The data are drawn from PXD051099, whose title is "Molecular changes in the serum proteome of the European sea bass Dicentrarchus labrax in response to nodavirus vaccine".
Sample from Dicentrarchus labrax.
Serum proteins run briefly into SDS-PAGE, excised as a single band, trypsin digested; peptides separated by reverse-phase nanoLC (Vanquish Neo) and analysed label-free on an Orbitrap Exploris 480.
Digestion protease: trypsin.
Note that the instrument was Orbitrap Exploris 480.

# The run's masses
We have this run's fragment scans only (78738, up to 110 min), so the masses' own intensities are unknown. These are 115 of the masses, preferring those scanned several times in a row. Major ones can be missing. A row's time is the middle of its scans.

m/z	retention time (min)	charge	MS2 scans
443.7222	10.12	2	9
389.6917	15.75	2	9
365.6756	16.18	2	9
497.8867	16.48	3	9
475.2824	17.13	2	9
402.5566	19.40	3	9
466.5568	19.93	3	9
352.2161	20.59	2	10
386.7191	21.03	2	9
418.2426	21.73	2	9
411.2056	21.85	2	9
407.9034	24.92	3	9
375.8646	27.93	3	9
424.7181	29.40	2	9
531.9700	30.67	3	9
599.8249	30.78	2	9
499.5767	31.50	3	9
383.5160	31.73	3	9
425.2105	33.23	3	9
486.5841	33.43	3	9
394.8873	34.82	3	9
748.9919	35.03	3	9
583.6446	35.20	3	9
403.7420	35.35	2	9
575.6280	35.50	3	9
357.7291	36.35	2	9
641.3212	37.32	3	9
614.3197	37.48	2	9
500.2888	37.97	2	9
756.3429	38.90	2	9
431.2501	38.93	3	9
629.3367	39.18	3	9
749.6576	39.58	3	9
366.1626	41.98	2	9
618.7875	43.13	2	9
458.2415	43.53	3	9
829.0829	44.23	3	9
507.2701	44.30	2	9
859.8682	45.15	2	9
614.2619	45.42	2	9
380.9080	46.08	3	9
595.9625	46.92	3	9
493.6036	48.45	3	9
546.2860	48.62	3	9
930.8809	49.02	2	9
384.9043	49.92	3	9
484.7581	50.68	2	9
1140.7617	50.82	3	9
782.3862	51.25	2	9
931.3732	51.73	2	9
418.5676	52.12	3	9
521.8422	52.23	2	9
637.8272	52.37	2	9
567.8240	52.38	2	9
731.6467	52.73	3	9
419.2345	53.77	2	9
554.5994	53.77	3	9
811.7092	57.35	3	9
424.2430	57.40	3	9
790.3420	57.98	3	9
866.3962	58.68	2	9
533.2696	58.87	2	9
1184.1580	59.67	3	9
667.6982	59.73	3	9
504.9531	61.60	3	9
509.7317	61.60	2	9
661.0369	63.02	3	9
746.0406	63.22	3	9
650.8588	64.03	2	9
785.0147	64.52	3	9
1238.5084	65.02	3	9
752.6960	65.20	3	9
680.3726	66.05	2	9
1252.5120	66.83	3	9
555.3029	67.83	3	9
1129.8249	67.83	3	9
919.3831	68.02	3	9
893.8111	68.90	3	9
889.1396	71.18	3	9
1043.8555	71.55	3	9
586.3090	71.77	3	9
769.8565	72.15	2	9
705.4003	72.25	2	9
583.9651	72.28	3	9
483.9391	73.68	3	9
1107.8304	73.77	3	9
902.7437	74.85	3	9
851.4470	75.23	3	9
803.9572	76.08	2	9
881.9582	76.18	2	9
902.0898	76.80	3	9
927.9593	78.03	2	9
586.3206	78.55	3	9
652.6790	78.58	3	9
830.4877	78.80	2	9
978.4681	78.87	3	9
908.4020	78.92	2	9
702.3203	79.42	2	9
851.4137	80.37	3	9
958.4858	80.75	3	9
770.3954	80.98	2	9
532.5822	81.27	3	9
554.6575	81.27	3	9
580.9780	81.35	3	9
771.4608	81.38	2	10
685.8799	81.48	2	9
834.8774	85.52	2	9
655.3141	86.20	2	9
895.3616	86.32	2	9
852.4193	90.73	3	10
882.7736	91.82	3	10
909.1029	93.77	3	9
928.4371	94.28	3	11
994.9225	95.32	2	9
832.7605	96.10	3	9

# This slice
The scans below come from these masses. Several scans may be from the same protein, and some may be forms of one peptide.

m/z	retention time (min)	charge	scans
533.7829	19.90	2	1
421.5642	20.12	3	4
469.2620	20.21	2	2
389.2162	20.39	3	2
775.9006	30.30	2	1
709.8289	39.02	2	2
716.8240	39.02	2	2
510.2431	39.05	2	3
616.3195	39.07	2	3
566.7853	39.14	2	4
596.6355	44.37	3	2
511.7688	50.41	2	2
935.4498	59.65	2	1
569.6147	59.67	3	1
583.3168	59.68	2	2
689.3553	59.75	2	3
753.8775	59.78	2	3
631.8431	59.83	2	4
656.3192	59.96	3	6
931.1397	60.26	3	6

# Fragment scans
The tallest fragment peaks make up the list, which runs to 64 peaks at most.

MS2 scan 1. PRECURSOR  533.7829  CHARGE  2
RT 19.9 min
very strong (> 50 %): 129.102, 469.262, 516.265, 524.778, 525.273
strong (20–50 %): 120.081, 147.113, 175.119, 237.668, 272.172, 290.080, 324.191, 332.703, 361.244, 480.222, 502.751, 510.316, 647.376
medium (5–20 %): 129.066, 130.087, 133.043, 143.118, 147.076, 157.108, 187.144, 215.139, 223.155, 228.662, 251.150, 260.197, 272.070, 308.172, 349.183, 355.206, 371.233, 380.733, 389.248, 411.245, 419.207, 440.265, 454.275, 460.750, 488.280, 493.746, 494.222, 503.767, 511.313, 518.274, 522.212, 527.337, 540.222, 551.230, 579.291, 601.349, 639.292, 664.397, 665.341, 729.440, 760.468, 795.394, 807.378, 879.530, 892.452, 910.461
Peak identities: {"175.119": "y1", "272.172": "y2", "527.337": "y4", "664.397": "y5", "332.703": "y5++", "389.248": "y6++", "469.262": "y7++", "290.080": "b2", "540.222": "b4", "639.292": "b5", "795.394": "b6", "892.452": "b7", "157.108": "y1-H2O", "411.245": "y3-NH3", "510.316": "y4-NH3", "647.376": "y5-NH3", "324.191": "y5-NH3++", "380.733": "y6-NH3++", "460.750": "y7-NH3++", "272.070": "b2-H2O", "522.212": "b4-H2O", "524.778": "p-H2O++", "525.273": "p-NH3++", "223.155": "internal LH-CO", "251.150": "internal LH", "133.043": "imm. C(cam)"}
Top candidate: EC(+57.02)LHVRPR, probability 99%

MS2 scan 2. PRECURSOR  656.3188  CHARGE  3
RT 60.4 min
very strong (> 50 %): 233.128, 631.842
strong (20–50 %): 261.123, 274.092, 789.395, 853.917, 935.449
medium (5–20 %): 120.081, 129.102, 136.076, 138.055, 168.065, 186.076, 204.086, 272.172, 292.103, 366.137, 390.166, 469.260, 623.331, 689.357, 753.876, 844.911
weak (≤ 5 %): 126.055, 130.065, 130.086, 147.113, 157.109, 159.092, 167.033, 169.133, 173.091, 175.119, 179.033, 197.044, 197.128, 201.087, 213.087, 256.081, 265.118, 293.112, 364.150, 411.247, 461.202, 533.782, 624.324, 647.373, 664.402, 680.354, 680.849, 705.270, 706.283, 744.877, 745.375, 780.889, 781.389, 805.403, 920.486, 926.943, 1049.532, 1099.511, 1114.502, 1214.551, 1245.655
Against scan 1, this peptide measures about 900.38 Da heavier. The peaks in common include that scan's y1, y2, y5 and y7++.
Peak identities: {"175.119": "y1", "272.172": "y2", "664.402": "y5", "469.260": "y7++", "533.782": "y8++", "631.842": "y10++", "689.357": "y11++", "753.876": "y12++", "789.395": "y13++", "853.917": "y14++", "935.449": "y15++", "261.123": "b2", "390.166": "b3", "461.202": "b4", "705.270": "b6", "157.109": "y1-H2O", "411.247": "y3-NH3", "647.373": "y5-NH3", "920.486": "y7-NH3", "1049.532": "y8-NH3", "1245.655": "y10-NH3", "623.331": "y10-NH3++", "680.354": "y11-H2O++", "680.849": "y11-NH3++", "744.877": "y12-H2O++", "780.889": "y13-NH3++", "844.911": "y14-H2O++", "926.943": "y15-NH3++", "233.128": "a2", "169.133": "internal PV-CO", "173.091": "internal EA-CO", "197.128": "internal PV", "201.087": "internal EA", "213.087": "internal DP", "265.118": "internal YE-CO", "293.112": "internal YE", "364.150": "internal YEA", "136.076": "imm. Y", "745.375": "y12-H2O++ 13C", "781.389": "y13-NH3++ 13C"}
Top candidate: PYEAEDPVEC(+57.02)LHVRPR, probability 99%

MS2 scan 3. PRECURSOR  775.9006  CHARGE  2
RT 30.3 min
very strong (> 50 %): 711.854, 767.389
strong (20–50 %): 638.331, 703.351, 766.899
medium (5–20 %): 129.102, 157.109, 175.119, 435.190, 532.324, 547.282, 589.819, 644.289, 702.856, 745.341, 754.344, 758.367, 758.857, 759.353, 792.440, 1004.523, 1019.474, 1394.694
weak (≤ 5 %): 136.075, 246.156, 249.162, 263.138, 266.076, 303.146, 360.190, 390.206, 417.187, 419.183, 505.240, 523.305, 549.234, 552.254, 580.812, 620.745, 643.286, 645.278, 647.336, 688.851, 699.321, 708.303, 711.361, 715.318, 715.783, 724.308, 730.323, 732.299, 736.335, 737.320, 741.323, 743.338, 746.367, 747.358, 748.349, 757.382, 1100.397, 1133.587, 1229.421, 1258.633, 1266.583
Peak identities: {"547.282": "y4", "759.353": "y6", "1019.474": "y8", "1394.694": "y11", "532.324": "b4", "792.440": "b6", "1004.523": "b8", "580.812": "b9++", "638.331": "b10++", "702.856": "b11++", "129.102": "y1-H2O", "644.289": "y5-H2O", "645.278": "y5-NH3", "688.851": "y11-H2O++", "303.146": "b2-NH3", "1258.633": "b10-NH3", "766.899": "p-H2O++", "767.389": "p-NH3++", "263.138": "internal YV", "136.075": "imm. Y"}
Top candidate: RYVLPYPDRDEK, probability 99%

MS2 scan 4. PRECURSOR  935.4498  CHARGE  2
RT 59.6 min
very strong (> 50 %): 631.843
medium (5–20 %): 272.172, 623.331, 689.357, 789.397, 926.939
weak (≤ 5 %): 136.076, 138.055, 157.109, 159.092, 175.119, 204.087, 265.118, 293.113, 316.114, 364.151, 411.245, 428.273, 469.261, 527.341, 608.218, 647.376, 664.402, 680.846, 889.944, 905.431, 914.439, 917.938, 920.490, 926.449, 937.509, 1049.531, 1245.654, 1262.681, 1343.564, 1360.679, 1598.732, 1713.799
Compared with scan 2, the neutral mass is about 97.05 Da lighter. Shared peaks include scan 2's y1, y2, y5, y7++, y10++, y11++ and y13++. Moved by the same mass: that scan's b3 to 293.113 (b2 here), b4 to 364.151 (b3 here), b6 to 608.218 (b5 here).
Peak identities: {"175.119": "y1", "272.172": "y2", "428.273": "y3", "527.341": "y4", "664.402": "y5", "937.509": "y7", "469.261": "y7++", "1262.681": "y10", "631.843": "y10++", "689.357": "y11++", "789.397": "y13++", "293.113": "b2", "364.151": "b3", "608.218": "b5", "1343.564": "b11", "1598.732": "b13", "157.109": "y1-H2O", "411.245": "y3-NH3", "647.376": "y5-NH3", "920.490": "y7-NH3", "1049.531": "y8-NH3", "1245.654": "y10-NH3", "623.331": "y10-NH3++", "1360.679": "y11-NH3", "680.846": "y11-NH3++", "265.118": "a2", "926.449": "p-H2O++", "926.939": "p-NH3++", "316.114": "internal AED", "136.076": "imm. Y"}
Top candidate: YEAEDPVEC(+57.02)LHVRPR, probability 99%

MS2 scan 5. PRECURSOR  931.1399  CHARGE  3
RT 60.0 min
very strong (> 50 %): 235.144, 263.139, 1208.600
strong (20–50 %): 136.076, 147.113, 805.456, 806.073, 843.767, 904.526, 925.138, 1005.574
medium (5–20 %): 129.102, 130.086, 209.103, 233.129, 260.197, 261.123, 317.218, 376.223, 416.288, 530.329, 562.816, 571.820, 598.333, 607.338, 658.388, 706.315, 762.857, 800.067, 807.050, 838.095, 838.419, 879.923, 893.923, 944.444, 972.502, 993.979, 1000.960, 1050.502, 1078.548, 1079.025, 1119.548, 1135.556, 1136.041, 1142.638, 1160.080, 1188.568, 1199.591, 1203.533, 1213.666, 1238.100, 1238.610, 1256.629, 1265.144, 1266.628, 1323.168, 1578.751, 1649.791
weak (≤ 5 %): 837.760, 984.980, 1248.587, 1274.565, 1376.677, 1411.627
Peak identities: {"147.113": "y1", "260.197": "y2", "317.218": "y3", "416.288": "y4", "530.329": "y5", "658.388": "y6", "805.456": "y7", "904.526": "y8", "1005.574": "y9", "1142.638": "y10", "571.820": "y10++", "1213.666": "y11", "607.338": "y11++", "972.502": "y17++", "1078.548": "y19++", "1160.080": "y20++", "1208.600": "y21++", "806.073": "y21+++", "1265.144": "y22++", "843.767": "y22+++", "263.139": "b2", "376.223": "b3", "1119.548": "b9", "1248.587": "b10", "1376.677": "b11", "1578.751": "b13", "1649.791": "b14", "893.923": "b15++", "944.444": "b16++", "993.979": "b17++", "1188.568": "b20++", "1238.100": "b21++", "129.102": "y1-H2O", "130.086": "y1-NH3", "562.816": "y10-H2O++", "598.333": "y11-H2O++", "1199.591": "y21-H2O++", "1256.629": "y22-NH3++", "984.980": "b17-H2O++", "235.144": "a2", "925.138": "p-H2O+++", "209.103": "internal AH", "233.129": "internal PY-CO", "261.123": "internal PY", "136.076": "imm. Y", "1238.610": "b21++ 13C"}
Top candidate: YVLPYPDRDEKSDAHTVFQNVGLK, probability 99%

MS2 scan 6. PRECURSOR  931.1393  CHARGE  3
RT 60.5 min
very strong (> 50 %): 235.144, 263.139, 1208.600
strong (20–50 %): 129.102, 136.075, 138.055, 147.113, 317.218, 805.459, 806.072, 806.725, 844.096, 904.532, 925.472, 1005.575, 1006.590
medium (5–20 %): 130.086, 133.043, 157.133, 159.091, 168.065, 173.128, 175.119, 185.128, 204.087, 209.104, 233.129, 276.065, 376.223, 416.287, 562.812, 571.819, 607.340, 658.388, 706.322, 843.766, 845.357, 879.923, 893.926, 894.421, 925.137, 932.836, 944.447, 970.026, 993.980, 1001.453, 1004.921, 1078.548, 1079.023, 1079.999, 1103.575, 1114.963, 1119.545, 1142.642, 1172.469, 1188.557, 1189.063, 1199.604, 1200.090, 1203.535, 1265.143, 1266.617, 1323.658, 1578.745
Same precursor as scan 5. The peaks in common include scan 5's y10, y10++, y11++, y19++, y21++, y21+++, y22++ and y22+++.
Peak identities: {"147.113": "y1", "317.218": "y3", "416.287": "y4", "658.388": "y6", "805.459": "y7", "904.532": "y8", "1005.575": "y9", "1142.642": "y10", "571.819": "y10++", "607.340": "y11++", "1078.548": "y19++", "1208.600": "y21++", "806.072": "y21+++", "1265.143": "y22++", "843.766": "y22+++", "263.139": "b2", "376.223": "b3", "1119.545": "b9", "1578.745": "b13", "893.926": "b15++", "944.447": "b16++", "993.980": "b17++", "1188.557": "b20++", "1266.617": "b22++", "129.102": "y1-H2O", "130.086": "y1-NH3", "562.812": "y10-H2O++", "1199.604": "y21-H2O++", "1200.090": "y21-NH3++", "235.144": "a2", "925.137": "p-H2O+++", "925.472": "p-NH3+++", "209.104": "internal AH", "136.075": "imm. Y", "844.096": "y22+++ 13C", "894.421": "b15++ 13C", "1189.063": "b20++ 13C"}
Top candidate: YVLPYPDRDEKSDAHTVFQNVGLK, probability 99%

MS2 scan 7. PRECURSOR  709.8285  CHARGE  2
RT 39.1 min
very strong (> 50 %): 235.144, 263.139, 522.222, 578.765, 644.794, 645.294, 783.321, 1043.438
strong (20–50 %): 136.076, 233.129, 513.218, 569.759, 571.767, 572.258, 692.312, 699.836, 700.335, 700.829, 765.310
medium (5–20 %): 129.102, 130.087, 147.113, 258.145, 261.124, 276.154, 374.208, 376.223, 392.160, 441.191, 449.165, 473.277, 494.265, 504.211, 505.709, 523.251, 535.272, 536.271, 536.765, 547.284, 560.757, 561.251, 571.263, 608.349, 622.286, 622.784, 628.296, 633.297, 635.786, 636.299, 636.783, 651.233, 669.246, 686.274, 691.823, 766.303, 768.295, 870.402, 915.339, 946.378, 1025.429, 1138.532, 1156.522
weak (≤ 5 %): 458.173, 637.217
Against scan 3, the neutral mass is about 132.14 Da lighter. The peaks in common include scan 3's y4. Shifted by that mass, divided by the ion's charge: that scan's b10++ to 572.258 (b9++ here), b11++ to 636.783 (b10++ here).
Peak identities: {"147.113": "y1", "276.154": "y2", "547.284": "y4", "686.274": "y5", "783.321": "y6", "392.160": "y6++", "946.378": "y7", "1043.438": "y8", "522.222": "y8++", "1156.522": "y9", "578.765": "y9++", "628.296": "y10++", "263.139": "b2", "376.223": "b3", "473.277": "b4", "572.258": "b9++", "636.783": "b10++", "129.102": "y1-H2O", "130.087": "y1-NH3", "258.145": "y2-H2O", "669.246": "y5-NH3", "765.310": "y6-H2O", "1025.429": "y8-H2O", "513.218": "y8-H2O++", "569.759": "y9-H2O++", "235.144": "a2", "700.829": "p-H2O++", "233.129": "internal PY-CO", "261.124": "internal PY", "374.208": "internal LPY", "637.217": "internal PD(+23.96)RDE", "768.295": "internal PYPD(+23.96)RD", "136.076": "imm. Y"}
Top candidate: YVLPYPDRDEK + an aluminium ion in place of three protons (+23.958 Da) (site open), probability 90%

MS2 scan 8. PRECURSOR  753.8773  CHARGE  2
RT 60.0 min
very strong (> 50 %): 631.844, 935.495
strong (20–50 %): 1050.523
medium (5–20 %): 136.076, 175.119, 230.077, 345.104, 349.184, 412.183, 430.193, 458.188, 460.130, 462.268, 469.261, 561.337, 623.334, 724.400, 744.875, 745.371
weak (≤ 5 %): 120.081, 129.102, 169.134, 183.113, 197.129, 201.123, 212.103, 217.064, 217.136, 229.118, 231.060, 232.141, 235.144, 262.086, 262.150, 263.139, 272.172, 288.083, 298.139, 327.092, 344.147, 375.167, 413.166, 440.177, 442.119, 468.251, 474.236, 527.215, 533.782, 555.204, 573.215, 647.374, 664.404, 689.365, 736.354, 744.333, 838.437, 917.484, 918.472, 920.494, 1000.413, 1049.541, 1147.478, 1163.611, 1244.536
Relative to scan 4, the neutral mass is about 363.14 Da lighter. Recurring here: scan 4's y1, y2, y5, y7++ and y10++.
Peak identities: {"175.119": "y1", "272.172": "y2", "664.404": "y5", "469.261": "y7++", "533.782": "y8++", "631.844": "y10++", "647.374": "y5-NH3", "920.494": "y7-NH3", "1049.541": "y8-NH3", "623.334": "y10-NH3++", "744.875": "p-H2O++", "745.371": "p-NH3++"}
Top candidate: EDPVEC(+57.02)LHVRPR, probability 99%

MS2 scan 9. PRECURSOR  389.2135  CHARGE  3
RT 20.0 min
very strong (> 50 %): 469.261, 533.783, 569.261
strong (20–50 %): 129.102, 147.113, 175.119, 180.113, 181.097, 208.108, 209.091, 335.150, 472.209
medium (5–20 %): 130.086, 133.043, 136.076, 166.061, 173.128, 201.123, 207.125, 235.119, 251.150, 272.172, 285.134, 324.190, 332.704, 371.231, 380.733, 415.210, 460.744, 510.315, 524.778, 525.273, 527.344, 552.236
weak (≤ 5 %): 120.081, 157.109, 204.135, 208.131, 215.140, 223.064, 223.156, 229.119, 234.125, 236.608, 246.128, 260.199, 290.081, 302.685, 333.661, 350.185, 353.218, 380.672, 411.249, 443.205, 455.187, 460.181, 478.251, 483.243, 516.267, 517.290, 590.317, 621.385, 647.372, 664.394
Compared with scan 1, this peptide measures about 99.07 Da heavier. Recurring here: that scan's y1, y2, y4, y5, y5++ and y7++.
Peak identities: {"175.119": "y1", "272.172": "y2", "527.344": "y4", "664.394": "y5", "332.704": "y5++", "469.261": "y7++", "533.783": "y8++", "229.119": "b2", "157.109": "y1-H2O", "411.249": "y3-NH3", "510.315": "y4-NH3", "647.372": "y5-NH3", "324.190": "y5-NH3++", "380.733": "y6-NH3++", "460.744": "y7-NH3++", "524.778": "y8-H2O++", "525.273": "y8-NH3++", "201.123": "a2", "133.043": "imm. C(cam)"}
Top candidate: VEC(+57.02)LHVRPR, probability 99%

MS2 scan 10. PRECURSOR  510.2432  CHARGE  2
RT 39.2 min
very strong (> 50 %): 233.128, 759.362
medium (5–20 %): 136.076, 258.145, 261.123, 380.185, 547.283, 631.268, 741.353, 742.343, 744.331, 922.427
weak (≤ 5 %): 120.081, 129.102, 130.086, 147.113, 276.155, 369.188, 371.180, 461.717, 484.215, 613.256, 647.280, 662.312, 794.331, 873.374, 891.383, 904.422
Against scan 3, the neutral mass is about 531.31 Da lighter. Recurring here: scan 3's y4 and y6. Shifted by that mass: that scan's b6 to 261.123 (b2 here).
Peak identities: {"147.113": "y1", "276.155": "y2", "547.283": "y4", "662.312": "y5", "759.362": "y6", "380.185": "y6++", "922.427": "y7", "461.717": "y7++", "261.123": "b2", "744.331": "b6", "873.374": "b7", "129.102": "y1-H2O", "130.086": "y1-NH3", "258.145": "y2-H2O", "741.353": "y6-H2O", "742.343": "y6-NH3", "371.180": "y6-H2O++", "904.422": "y7-H2O", "233.128": "a2", "369.188": "internal PDR", "484.215": "internal PDRD", "613.256": "internal PDRDE", "136.076": "imm. Y"}
Top candidate: PYPDRDEK, probability 99%

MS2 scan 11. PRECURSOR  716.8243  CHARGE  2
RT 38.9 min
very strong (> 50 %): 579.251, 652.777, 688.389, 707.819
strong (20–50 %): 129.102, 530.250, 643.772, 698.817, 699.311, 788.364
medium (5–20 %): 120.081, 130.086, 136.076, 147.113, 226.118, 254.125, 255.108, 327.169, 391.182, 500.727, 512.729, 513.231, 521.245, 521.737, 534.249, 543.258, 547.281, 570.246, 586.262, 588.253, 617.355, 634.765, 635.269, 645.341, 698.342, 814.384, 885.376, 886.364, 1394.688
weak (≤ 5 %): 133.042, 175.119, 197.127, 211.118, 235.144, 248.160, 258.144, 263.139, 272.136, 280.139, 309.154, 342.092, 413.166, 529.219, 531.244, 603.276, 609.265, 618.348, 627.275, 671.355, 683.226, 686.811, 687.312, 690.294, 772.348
Relative to scan 7, this peptide measures about 13.99 Da heavier. Shared peaks include scan 7's b2, y1 and y4. Moved by the same mass, divided by the ion's charge: scan 7's b9++ to 579.251, b10++ to 643.772, y8++ to 529.219.
Peak identities: {"147.113": "y1", "391.182": "y3", "547.281": "y4", "529.219": "y8++", "263.139": "b2", "886.364": "b7", "521.737": "b8++", "579.251": "b9++", "643.772": "b10++", "129.102": "y1-H2O", "130.086": "y1-NH3", "258.144": "y2-H2O", "683.226": "y5-NH3", "512.729": "b8-H2O++", "570.246": "b9-H2O++", "634.765": "b10-H2O++", "235.144": "a2", "707.819": "p-H2O++", "272.136": "internal RD", "136.076": "imm. Y", "513.231": "b8-H2O++ 13C", "635.269": "b10-H2O++ 13C"}
Top candidate: YVLPYPDRDEK with a calcium ion in place of two protons (+37.947 Da); the site is not settled, probability 90%

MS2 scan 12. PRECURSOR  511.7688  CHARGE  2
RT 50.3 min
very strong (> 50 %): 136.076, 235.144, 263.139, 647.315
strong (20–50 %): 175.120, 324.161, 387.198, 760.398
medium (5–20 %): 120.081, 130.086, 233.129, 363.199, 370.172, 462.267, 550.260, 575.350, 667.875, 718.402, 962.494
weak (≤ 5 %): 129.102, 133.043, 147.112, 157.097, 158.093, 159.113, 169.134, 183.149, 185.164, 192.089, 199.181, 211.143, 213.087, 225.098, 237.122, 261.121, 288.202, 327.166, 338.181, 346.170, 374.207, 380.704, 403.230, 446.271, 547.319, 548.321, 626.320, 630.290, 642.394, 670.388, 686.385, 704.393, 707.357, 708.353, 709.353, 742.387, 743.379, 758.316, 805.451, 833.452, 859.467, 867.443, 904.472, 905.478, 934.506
Compared with scan 6, the neutral mass is about 1768.87 Da lighter. Shared peaks include scan 6's b2. Shifted by that mass, divided by the ion's charge: that scan's y21++ to 324.161 (y5++ here), y22++ to 380.704 (y6++ here).
Peak identities: {"175.120": "y1", "387.198": "y3", "550.260": "y4", "647.315": "y5", "324.161": "y5++", "760.398": "y6", "380.704": "y6++", "859.467": "y7", "263.139": "b2", "158.093": "y1-NH3", "370.172": "y3-NH3", "630.290": "y5-NH3", "742.387": "y6-H2O", "743.379": "y6-NH3", "235.144": "a2", "183.149": "internal LP-CO", "211.143": "internal LP", "213.087": "internal PD", "374.207": "internal LPY", "136.076": "imm. Y"}
Top candidate: YVLPYPDR, probability 99%

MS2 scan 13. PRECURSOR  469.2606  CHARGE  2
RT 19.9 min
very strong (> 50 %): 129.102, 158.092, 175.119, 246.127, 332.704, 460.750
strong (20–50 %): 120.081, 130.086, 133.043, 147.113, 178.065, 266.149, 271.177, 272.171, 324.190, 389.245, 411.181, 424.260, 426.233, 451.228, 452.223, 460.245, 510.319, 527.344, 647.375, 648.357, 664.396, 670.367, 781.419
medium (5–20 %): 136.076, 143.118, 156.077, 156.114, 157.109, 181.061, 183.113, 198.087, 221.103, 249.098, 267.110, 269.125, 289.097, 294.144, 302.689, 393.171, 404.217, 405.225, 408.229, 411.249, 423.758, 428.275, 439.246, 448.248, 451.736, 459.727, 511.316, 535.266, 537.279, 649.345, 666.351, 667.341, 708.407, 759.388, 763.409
Compared with scan 1, the neutral mass is about 129.04 Da lighter. Shared peaks include scan 1's y1, y2, y4, y5, y5++ and y6++. Moved by the same mass: scan 1's b4 to 411.181 (b3 here), b6 to 666.351 (b5 here), b7 to 763.409 (b6 here).
Peak identities: {"175.119": "y1", "272.171": "y2", "428.275": "y3", "527.344": "y4", "664.396": "y5", "332.704": "y5++", "389.245": "y6++", "411.181": "b3", "666.351": "b5", "763.409": "b6", "157.109": "y1-H2O", "158.092": "y1-NH3", "411.249": "y3-NH3", "510.319": "y4-NH3", "647.375": "y5-NH3", "324.190": "y5-NH3++", "393.171": "b3-H2O", "133.043": "a1", "246.127": "a2", "460.750": "p-NH3++"}
Top candidate: C(+57.02)LHVRPR, probability 99%

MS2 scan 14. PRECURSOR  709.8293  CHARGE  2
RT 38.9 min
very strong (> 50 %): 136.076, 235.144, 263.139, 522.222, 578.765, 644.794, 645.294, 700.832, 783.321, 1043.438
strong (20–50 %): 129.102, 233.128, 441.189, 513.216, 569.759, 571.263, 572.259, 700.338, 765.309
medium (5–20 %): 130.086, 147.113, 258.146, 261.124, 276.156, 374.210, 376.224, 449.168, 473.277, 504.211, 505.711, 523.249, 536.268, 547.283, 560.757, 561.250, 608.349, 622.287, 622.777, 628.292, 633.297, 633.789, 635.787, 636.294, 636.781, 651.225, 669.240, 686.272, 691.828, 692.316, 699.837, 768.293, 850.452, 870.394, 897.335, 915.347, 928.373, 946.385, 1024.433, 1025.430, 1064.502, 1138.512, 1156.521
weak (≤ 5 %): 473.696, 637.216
Same precursor as scan 7 and at about the same time. Shared peaks include that scan's y4, y5, y6, y7, y8, y8++, y9 and y9++.
Peak identities: {"147.113": "y1", "276.156": "y2", "547.283": "y4", "686.272": "y5", "783.321": "y6", "946.385": "y7", "473.696": "y7++", "1043.438": "y8", "522.222": "y8++", "1156.521": "y9", "578.765": "y9++", "263.139": "b2", "376.224": "b3", "473.277": "b4", "572.259": "b9++", "636.781": "b10++", "129.102": "y1-H2O", "130.086": "y1-NH3", "258.146": "y2-H2O", "669.240": "y5-NH3", "765.309": "y6-H2O", "928.373": "y7-H2O", "1025.430": "y8-H2O", "513.216": "y8-H2O++", "1138.512": "y9-H2O", "569.759": "y9-H2O++", "235.144": "a2", "700.832": "p-H2O++", "233.128": "internal PY-CO", "261.124": "internal PY", "374.210": "internal LPY", "637.216": "internal PD(+23.96)RDE", "768.293": "internal PYPD(+23.96)RD", "136.076": "imm. Y"}
Top candidate: YVLPYPDRDEK, carrying an aluminium ion in place of three protons (+23.958 Da) at an undetermined site, probability 90%

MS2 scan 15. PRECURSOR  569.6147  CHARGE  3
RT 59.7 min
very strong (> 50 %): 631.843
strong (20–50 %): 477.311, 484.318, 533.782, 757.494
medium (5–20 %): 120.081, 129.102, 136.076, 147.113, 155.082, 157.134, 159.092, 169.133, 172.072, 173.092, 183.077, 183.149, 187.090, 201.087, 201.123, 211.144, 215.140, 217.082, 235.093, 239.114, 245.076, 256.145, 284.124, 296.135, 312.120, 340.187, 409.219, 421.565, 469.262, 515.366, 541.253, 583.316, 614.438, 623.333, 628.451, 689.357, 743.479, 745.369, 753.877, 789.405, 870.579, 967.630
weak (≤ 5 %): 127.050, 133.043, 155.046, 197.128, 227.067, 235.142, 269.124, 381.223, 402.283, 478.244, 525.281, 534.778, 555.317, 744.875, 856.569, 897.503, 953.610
Against scan 4, this peptide measures about 163.06 Da lighter. The peaks in common include that scan's y7++, y10++ and y11++. Moved by the same mass: scan 4's b3 to 201.087 (b2 here).
Peak identities: {"469.262": "y7++", "533.782": "y8++", "583.316": "y9++", "631.843": "y10++", "689.357": "y11++", "753.877": "y12++", "201.087": "b2", "623.333": "y10-NH3++", "744.875": "y12-H2O++", "745.369": "y12-NH3++", "183.077": "b2-H2O", "312.120": "b3-H2O", "173.092": "a2", "133.043": "imm. C(cam)"}
Top candidate: EAEDPVEC(+57.02)LHVRPR, probability 99%

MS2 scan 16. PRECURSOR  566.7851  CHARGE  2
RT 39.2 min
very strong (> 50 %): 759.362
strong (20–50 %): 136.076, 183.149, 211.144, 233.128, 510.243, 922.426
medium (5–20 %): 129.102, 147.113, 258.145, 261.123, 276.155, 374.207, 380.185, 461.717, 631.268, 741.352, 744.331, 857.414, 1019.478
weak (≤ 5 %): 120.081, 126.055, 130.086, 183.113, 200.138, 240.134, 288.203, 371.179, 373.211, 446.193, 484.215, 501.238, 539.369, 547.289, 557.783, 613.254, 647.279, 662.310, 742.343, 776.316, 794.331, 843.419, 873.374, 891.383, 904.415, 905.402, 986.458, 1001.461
Against scan 10, the neutral mass is about 113.08 Da heavier. Recurring here: that scan's y1, y2, y5, y6, y6++, y7 and y7++. Moved by the same mass: that scan's b2 to 374.207 (b3 here), b6 to 857.414 (b7 here), b7 to 986.458 (b8 here).
Peak identities: {"147.113": "y1", "276.155": "y2", "662.310": "y5", "759.362": "y6", "380.185": "y6++", "922.426": "y7", "461.717": "y7++", "1019.478": "y8", "510.243": "y8++", "211.144": "b2", "374.207": "b3", "857.414": "b7", "986.458": "b8", "129.102": "y1-H2O", "130.086": "y1-NH3", "258.145": "y2-H2O", "741.352": "y6-H2O", "742.343": "y6-NH3", "371.179": "y6-H2O++", "904.415": "y7-H2O", "905.402": "y7-NH3", "1001.461": "y8-H2O", "501.238": "y8-H2O++", "183.149": "a2", "557.783": "p-H2O++", "233.128": "internal PY-CO", "261.123": "internal PY", "484.215": "internal PDRD", "613.254": "internal PDRDE", "744.331": "internal PYPDRD", "136.076": "imm. Y"}
Top candidate: LPYPDRDEK, probability 99%

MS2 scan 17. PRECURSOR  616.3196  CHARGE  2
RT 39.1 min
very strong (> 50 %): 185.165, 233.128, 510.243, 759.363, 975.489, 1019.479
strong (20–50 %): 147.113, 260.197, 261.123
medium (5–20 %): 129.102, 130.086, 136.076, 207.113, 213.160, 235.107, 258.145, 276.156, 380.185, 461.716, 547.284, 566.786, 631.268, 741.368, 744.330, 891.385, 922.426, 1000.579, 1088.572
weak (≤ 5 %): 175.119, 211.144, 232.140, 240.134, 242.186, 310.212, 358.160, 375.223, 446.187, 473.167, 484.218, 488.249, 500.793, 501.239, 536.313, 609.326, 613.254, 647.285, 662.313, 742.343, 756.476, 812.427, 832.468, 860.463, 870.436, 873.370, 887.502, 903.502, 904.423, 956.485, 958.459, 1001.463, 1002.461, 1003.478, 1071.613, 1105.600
Against scan 16, the neutral mass is about 99.07 Da heavier. Shared peaks include that scan's y2, y5, y6, y6++, y7, y7++, y8 and y8++. Shifted by that mass: that scan's b2 to 310.212 (b3 here), b7 to 956.485 (b8 here).
Peak identities: {"147.113": "y1", "276.156": "y2", "547.284": "y4", "662.313": "y5", "759.363": "y6", "380.185": "y6++", "922.426": "y7", "461.716": "y7++", "1019.479": "y8", "510.243": "y8++", "566.786": "y9++", "213.160": "b2", "310.212": "b3", "956.485": "b8", "129.102": "y1-H2O", "130.086": "y1-NH3", "258.145": "y2-H2O", "742.343": "y6-NH3", "904.423": "y7-H2O", "1001.463": "y8-H2O", "1002.461": "y8-NH3", "501.239": "y8-H2O++", "185.165": "a2", "211.144": "internal LP", "233.128": "internal PY-CO", "261.123": "internal PY", "484.218": "internal PDRD", "613.254": "internal PDRDE", "744.330": "internal PYPDRD", "136.076": "imm. Y"}
Top candidate: VLPYPDRDEK, probability 99%

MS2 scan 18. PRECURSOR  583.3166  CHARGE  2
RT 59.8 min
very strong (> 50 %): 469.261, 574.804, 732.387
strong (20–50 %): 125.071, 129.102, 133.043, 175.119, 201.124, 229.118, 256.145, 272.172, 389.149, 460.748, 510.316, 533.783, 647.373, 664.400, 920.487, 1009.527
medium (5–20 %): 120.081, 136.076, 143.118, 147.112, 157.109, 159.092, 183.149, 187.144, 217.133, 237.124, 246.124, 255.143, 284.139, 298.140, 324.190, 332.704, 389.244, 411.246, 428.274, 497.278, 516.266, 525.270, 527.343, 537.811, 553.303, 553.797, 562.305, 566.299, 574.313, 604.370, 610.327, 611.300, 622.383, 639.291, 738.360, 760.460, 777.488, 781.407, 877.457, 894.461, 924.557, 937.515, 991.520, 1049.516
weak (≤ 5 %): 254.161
The same neutral mass as scan 9, at another charge, but 40 min later. Shared peaks include that scan's b2, y1, y2, y4, y5, y5++, y7++ and y8++.
Peak identities: {"175.119": "y1", "272.172": "y2", "428.274": "y3", "527.343": "y4", "664.400": "y5", "332.704": "y5++", "777.488": "y6", "389.244": "y6++", "937.515": "y7", "469.261": "y7++", "533.783": "y8++", "229.118": "b2", "389.149": "b3", "639.291": "b5", "738.360": "b6", "894.461": "b7", "991.520": "b8", "157.109": "y1-H2O", "254.161": "y2-H2O", "255.143": "y2-NH3", "411.246": "y3-NH3", "510.316": "y4-NH3", "647.373": "y5-NH3", "324.190": "y5-NH3++", "760.460": "y6-NH3", "920.487": "y7-NH3", "460.748": "y7-NH3++", "525.270": "y8-NH3++", "201.124": "a2", "611.300": "a5", "574.313": "p-H2O++", "574.804": "p-NH3++", "133.043": "imm. C(cam)"}
Top candidate: VEC(+57.02)LHVRPR, probability 99%

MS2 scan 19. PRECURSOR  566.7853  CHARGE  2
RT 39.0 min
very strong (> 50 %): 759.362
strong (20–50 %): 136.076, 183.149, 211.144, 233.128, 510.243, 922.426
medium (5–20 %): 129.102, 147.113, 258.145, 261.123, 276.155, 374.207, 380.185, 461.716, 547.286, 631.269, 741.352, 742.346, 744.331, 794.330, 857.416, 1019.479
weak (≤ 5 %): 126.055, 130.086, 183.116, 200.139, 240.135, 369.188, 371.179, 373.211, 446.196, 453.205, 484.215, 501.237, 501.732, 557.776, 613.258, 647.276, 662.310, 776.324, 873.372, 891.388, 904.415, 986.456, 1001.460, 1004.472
Same precursor as scan 16 and at about the same time. Recurring here: that scan's y2, y5, y6, y6++, y7, y7++, y8 and y8++.
Peak identities: {"147.113": "y1", "276.155": "y2", "547.286": "y4", "662.310": "y5", "759.362": "y6", "380.185": "y6++", "922.426": "y7", "461.716": "y7++", "1019.479": "y8", "510.243": "y8++", "211.144": "b2", "374.207": "b3", "857.416": "b7", "986.456": "b8", "129.102": "y1-H2O", "130.086": "y1-NH3", "258.145": "y2-H2O", "741.352": "y6-H2O", "371.179": "y6-H2O++", "904.415": "y7-H2O", "453.205": "y7-NH3++", "1001.460": "y8-H2O", "501.237": "y8-H2O++", "501.732": "y8-NH3++", "183.149": "a2", "557.776": "p-H2O++", "233.128": "internal PY-CO", "261.123": "internal PY", "369.188": "internal PDR", "484.215": "internal PDRD", "613.258": "internal PDRDE", "744.331": "internal PYPDRD", "136.076": "imm. Y"}
Top candidate: LPYPDRDEK, probability 99%

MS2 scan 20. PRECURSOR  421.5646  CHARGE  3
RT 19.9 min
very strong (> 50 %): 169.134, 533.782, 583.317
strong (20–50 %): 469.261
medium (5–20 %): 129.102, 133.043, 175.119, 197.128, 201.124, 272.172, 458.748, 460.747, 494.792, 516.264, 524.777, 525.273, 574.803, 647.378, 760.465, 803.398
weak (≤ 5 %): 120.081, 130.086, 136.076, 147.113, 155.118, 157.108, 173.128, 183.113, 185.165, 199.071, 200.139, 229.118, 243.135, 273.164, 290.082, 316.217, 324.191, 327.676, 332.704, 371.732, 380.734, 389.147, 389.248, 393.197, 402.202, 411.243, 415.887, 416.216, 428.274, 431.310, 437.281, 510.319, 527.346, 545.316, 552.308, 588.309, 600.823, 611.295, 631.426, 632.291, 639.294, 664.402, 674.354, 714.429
Compared with scan 9, this peptide measures about 97.05 Da heavier. The peaks in common include that scan's y1, y2, y4, y5, y5++, y7++ and y8++.
Peak identities: {"175.119": "y1", "272.172": "y2", "428.274": "y3", "527.346": "y4", "664.402": "y5", "332.704": "y5++", "389.248": "y6++", "469.261": "y7++", "533.782": "y8++", "583.317": "y9++", "197.128": "b2", "157.108": "y1-H2O", "411.243": "y3-NH3", "510.319": "y4-NH3", "647.378": "y5-NH3", "324.191": "y5-NH3++", "760.465": "y6-NH3", "380.734": "y6-NH3++", "460.747": "y7-NH3++", "524.777": "y8-H2O++", "525.273": "y8-NH3++", "574.803": "y9-NH3++", "169.134": "a2", "415.887": "p-NH3+++", "201.124": "internal VE-CO", "229.118": "internal VE", "290.082": "internal EC(+57.02)", "389.147": "internal VEC(+57.02)", "133.043": "imm. C(cam)"}
Top candidate: PVEC(+57.02)LHVRPR, probability 99%

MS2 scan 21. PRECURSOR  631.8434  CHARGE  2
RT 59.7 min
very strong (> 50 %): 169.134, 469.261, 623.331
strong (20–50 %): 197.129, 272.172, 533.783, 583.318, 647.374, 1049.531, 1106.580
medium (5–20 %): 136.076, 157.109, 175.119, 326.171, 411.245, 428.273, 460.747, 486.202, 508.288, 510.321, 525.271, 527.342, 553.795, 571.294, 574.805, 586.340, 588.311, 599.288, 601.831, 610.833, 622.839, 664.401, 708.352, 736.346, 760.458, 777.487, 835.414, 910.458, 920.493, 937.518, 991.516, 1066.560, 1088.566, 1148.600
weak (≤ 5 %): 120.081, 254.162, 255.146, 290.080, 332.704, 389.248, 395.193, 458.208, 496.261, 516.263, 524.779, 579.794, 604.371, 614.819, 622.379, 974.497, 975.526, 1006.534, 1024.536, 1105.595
Same neutral mass as scan 20, in a different charge state, but 40 min later. The peaks in common include that scan's y3, y4, y5, y5++, y6++, y7++, y8++ and y9++.
Peak identities: {"175.119": "y1", "272.172": "y2", "428.273": "y3", "527.342": "y4", "664.401": "y5", "332.704": "y5++", "777.487": "y6", "389.248": "y6++", "937.518": "y7", "469.261": "y7++", "1066.560": "y8", "533.783": "y8++", "583.318": "y9++", "197.129": "b2", "326.171": "b3", "486.202": "b4", "599.288": "b5", "736.346": "b6", "835.414": "b7", "991.516": "b8", "496.261": "b8++", "1088.566": "b9", "157.109": "y1-H2O", "254.162": "y2-H2O", "255.146": "y2-NH3", "411.245": "y3-NH3", "647.374": "y5-NH3", "760.458": "y6-NH3", "920.493": "y7-NH3", "460.747": "y7-NH3++", "1049.531": "y8-NH3", "524.779": "y8-H2O++", "525.271": "y8-NH3++", "1148.600": "y9-NH3", "574.805": "y9-NH3++", "974.497": "b8-NH3", "169.134": "a2", "458.208": "a4", "571.294": "a5", "708.352": "a6", "622.839": "p-H2O++", "623.331": "p-NH3++", "290.080": "internal EC(+57.02)"}
Top candidate: PVEC(+57.02)LHVRPR, probability 99%

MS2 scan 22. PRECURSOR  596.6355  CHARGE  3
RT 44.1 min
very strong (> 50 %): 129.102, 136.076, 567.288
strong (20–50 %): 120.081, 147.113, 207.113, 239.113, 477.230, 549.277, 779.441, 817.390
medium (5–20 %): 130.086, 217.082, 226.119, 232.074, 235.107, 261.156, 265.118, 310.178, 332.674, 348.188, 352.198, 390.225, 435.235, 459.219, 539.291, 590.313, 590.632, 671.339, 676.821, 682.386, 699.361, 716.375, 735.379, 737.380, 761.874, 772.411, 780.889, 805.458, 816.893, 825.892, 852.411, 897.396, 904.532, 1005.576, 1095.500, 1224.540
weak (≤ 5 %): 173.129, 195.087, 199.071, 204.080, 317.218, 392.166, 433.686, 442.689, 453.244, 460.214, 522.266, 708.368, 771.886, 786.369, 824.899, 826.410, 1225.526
Against scan 6, this peptide measures about 1003.51 Da lighter. Shared peaks include scan 6's y1, y3, y7, y8 and y9. Moved by the same mass, divided by the ion's charge: scan 6's b15++ to 392.166 (b7++ here), b16++ to 442.689 (b8++ here).
Peak identities: {"147.113": "y1", "317.218": "y3", "805.458": "y7", "904.532": "y8", "1005.576": "y9", "708.368": "y13++", "772.411": "y14++", "392.166": "b7++", "442.689": "b8++", "129.102": "y1-H2O", "130.086": "y1-NH3", "699.361": "y13-H2O++", "433.686": "b8-H2O++", "217.082": "a2", "590.632": "p-H2O+++", "120.081": "imm. F"}
Top candidate: DEKSDAHTVFQNVGLK, probability 90%

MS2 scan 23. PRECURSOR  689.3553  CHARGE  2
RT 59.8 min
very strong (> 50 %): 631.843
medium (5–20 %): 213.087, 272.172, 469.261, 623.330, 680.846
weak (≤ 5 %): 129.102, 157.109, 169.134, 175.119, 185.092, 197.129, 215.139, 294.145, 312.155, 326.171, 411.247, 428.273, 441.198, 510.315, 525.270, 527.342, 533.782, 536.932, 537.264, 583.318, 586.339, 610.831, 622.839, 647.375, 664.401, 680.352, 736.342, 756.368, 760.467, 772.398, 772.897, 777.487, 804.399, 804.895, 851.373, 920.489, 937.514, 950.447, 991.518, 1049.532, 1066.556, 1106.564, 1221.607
Relative to scan 21, this peptide measures about 115.02 Da heavier. Shared peaks include scan 21's y4, y5, y6, y7, y7++, y8, y8++ and y9++. Shifted by that mass: scan 21's b2 to 312.155 (b3 here), b3 to 441.198 (b4 here), b6 to 851.373 (b7 here), b7 to 950.447 (b8 here).
Peak identities: {"175.119": "y1", "272.172": "y2", "428.273": "y3", "527.342": "y4", "664.401": "y5", "777.487": "y6", "937.514": "y7", "469.261": "y7++", "1066.556": "y8", "533.782": "y8++", "583.318": "y9++", "631.843": "y10++", "213.087": "b2", "312.155": "b3", "441.198": "b4", "851.373": "b7", "950.447": "b8", "157.109": "y1-H2O", "411.247": "y3-NH3", "510.315": "y4-NH3", "647.375": "y5-NH3", "920.489": "y7-NH3", "1049.532": "y8-NH3", "525.270": "y8-NH3++", "622.839": "y10-H2O++", "623.330": "y10-NH3++", "294.145": "b3-H2O", "185.092": "a2", "680.352": "p-H2O++", "680.846": "p-NH3++", "169.134": "internal PV-CO", "197.129": "internal PV", "326.171": "internal PVE", "736.342": "internal PVEC(+57.02)LH"}
Top candidate: DPVEC(+57.02)LHVRPR, probability 99%

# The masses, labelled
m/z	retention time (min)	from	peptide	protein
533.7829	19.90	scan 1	EC(+57.02)LHVRPR	Alpha-2-macroglobulin (A0A8P4G730)
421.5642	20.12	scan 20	PVEC(+57.02)LHVRPR	Alpha-2-macroglobulin (A0A8P4G730)
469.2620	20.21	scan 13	C(+57.02)LHVRPR	Alpha-2-macroglobulin (A0A8P4G730)
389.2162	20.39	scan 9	VEC(+57.02)LHVRPR	Alpha-2-macroglobulin (A0A8P4G730)
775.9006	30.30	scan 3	RYVLPYPDRDEK	Alpha-2-macroglobulin (A0A8P4G730)
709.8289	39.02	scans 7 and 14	YVLPYPDRDEK, carrying an aluminium ion in place of three protons (+23.958 Da) at an undetermined site	Alpha-2-macroglobulin (A0A8P4G730)
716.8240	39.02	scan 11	YVLPYPDRDEK with a calcium ion in place of two protons (+37.947 Da); the site is not settled	Alpha-2-macroglobulin (A0A8P4G730)
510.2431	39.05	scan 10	PYPDRDEK	Alpha-2-macroglobulin (A0A8P4G730)
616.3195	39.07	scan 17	VLPYPDRDEK	Alpha-2-macroglobulin (A0A8P4G730)
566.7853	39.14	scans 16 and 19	LPYPDRDEK	Alpha-2-macroglobulin (A0A8P4G730)
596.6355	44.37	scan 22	DEKSDAHTVFQNVGLK	Alpha-2-macroglobulin (A0A8P4G730)
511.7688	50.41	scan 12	YVLPYPDR	Alpha-2-macroglobulin (A0A8P4G730)
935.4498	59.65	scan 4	YEAEDPVEC(+57.02)LHVRPR	Alpha-2-macroglobulin (A0A8P4G730)
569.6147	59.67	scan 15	EAEDPVEC(+57.02)LHVRPR	Alpha-2-macroglobulin (A0A8P4G730)
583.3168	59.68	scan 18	VEC(+57.02)LHVRPR	Alpha-2-macroglobulin (A0A8P4G730)
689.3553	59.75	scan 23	DPVEC(+57.02)LHVRPR	Alpha-2-macroglobulin (A0A8P4G730)
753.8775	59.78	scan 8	EDPVEC(+57.02)LHVRPR	Alpha-2-macroglobulin (A0A8P4G730)
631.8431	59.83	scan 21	PVEC(+57.02)LHVRPR	Alpha-2-macroglobulin (A0A8P4G730)
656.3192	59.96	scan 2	PYEAEDPVEC(+57.02)LHVRPR	Alpha-2-macroglobulin (A0A8P4G730)
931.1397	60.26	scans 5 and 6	YVLPYPDRDEKSDAHTVFQNVGLK	Alpha-2-macroglobulin (A0A8P4G730)

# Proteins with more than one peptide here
- Scans 1, 2, 3, 4, 5, 6, 7, 8, 9, 10, 11, 12, 13, 14, 15, 16, 17, 18, 19, 20, 21, 22 and 23: 17 peptides of Alpha-2-macroglobulin (LOC127362165, A0A8P4G730). These scans cover residues 642-682 of its 1460 residues.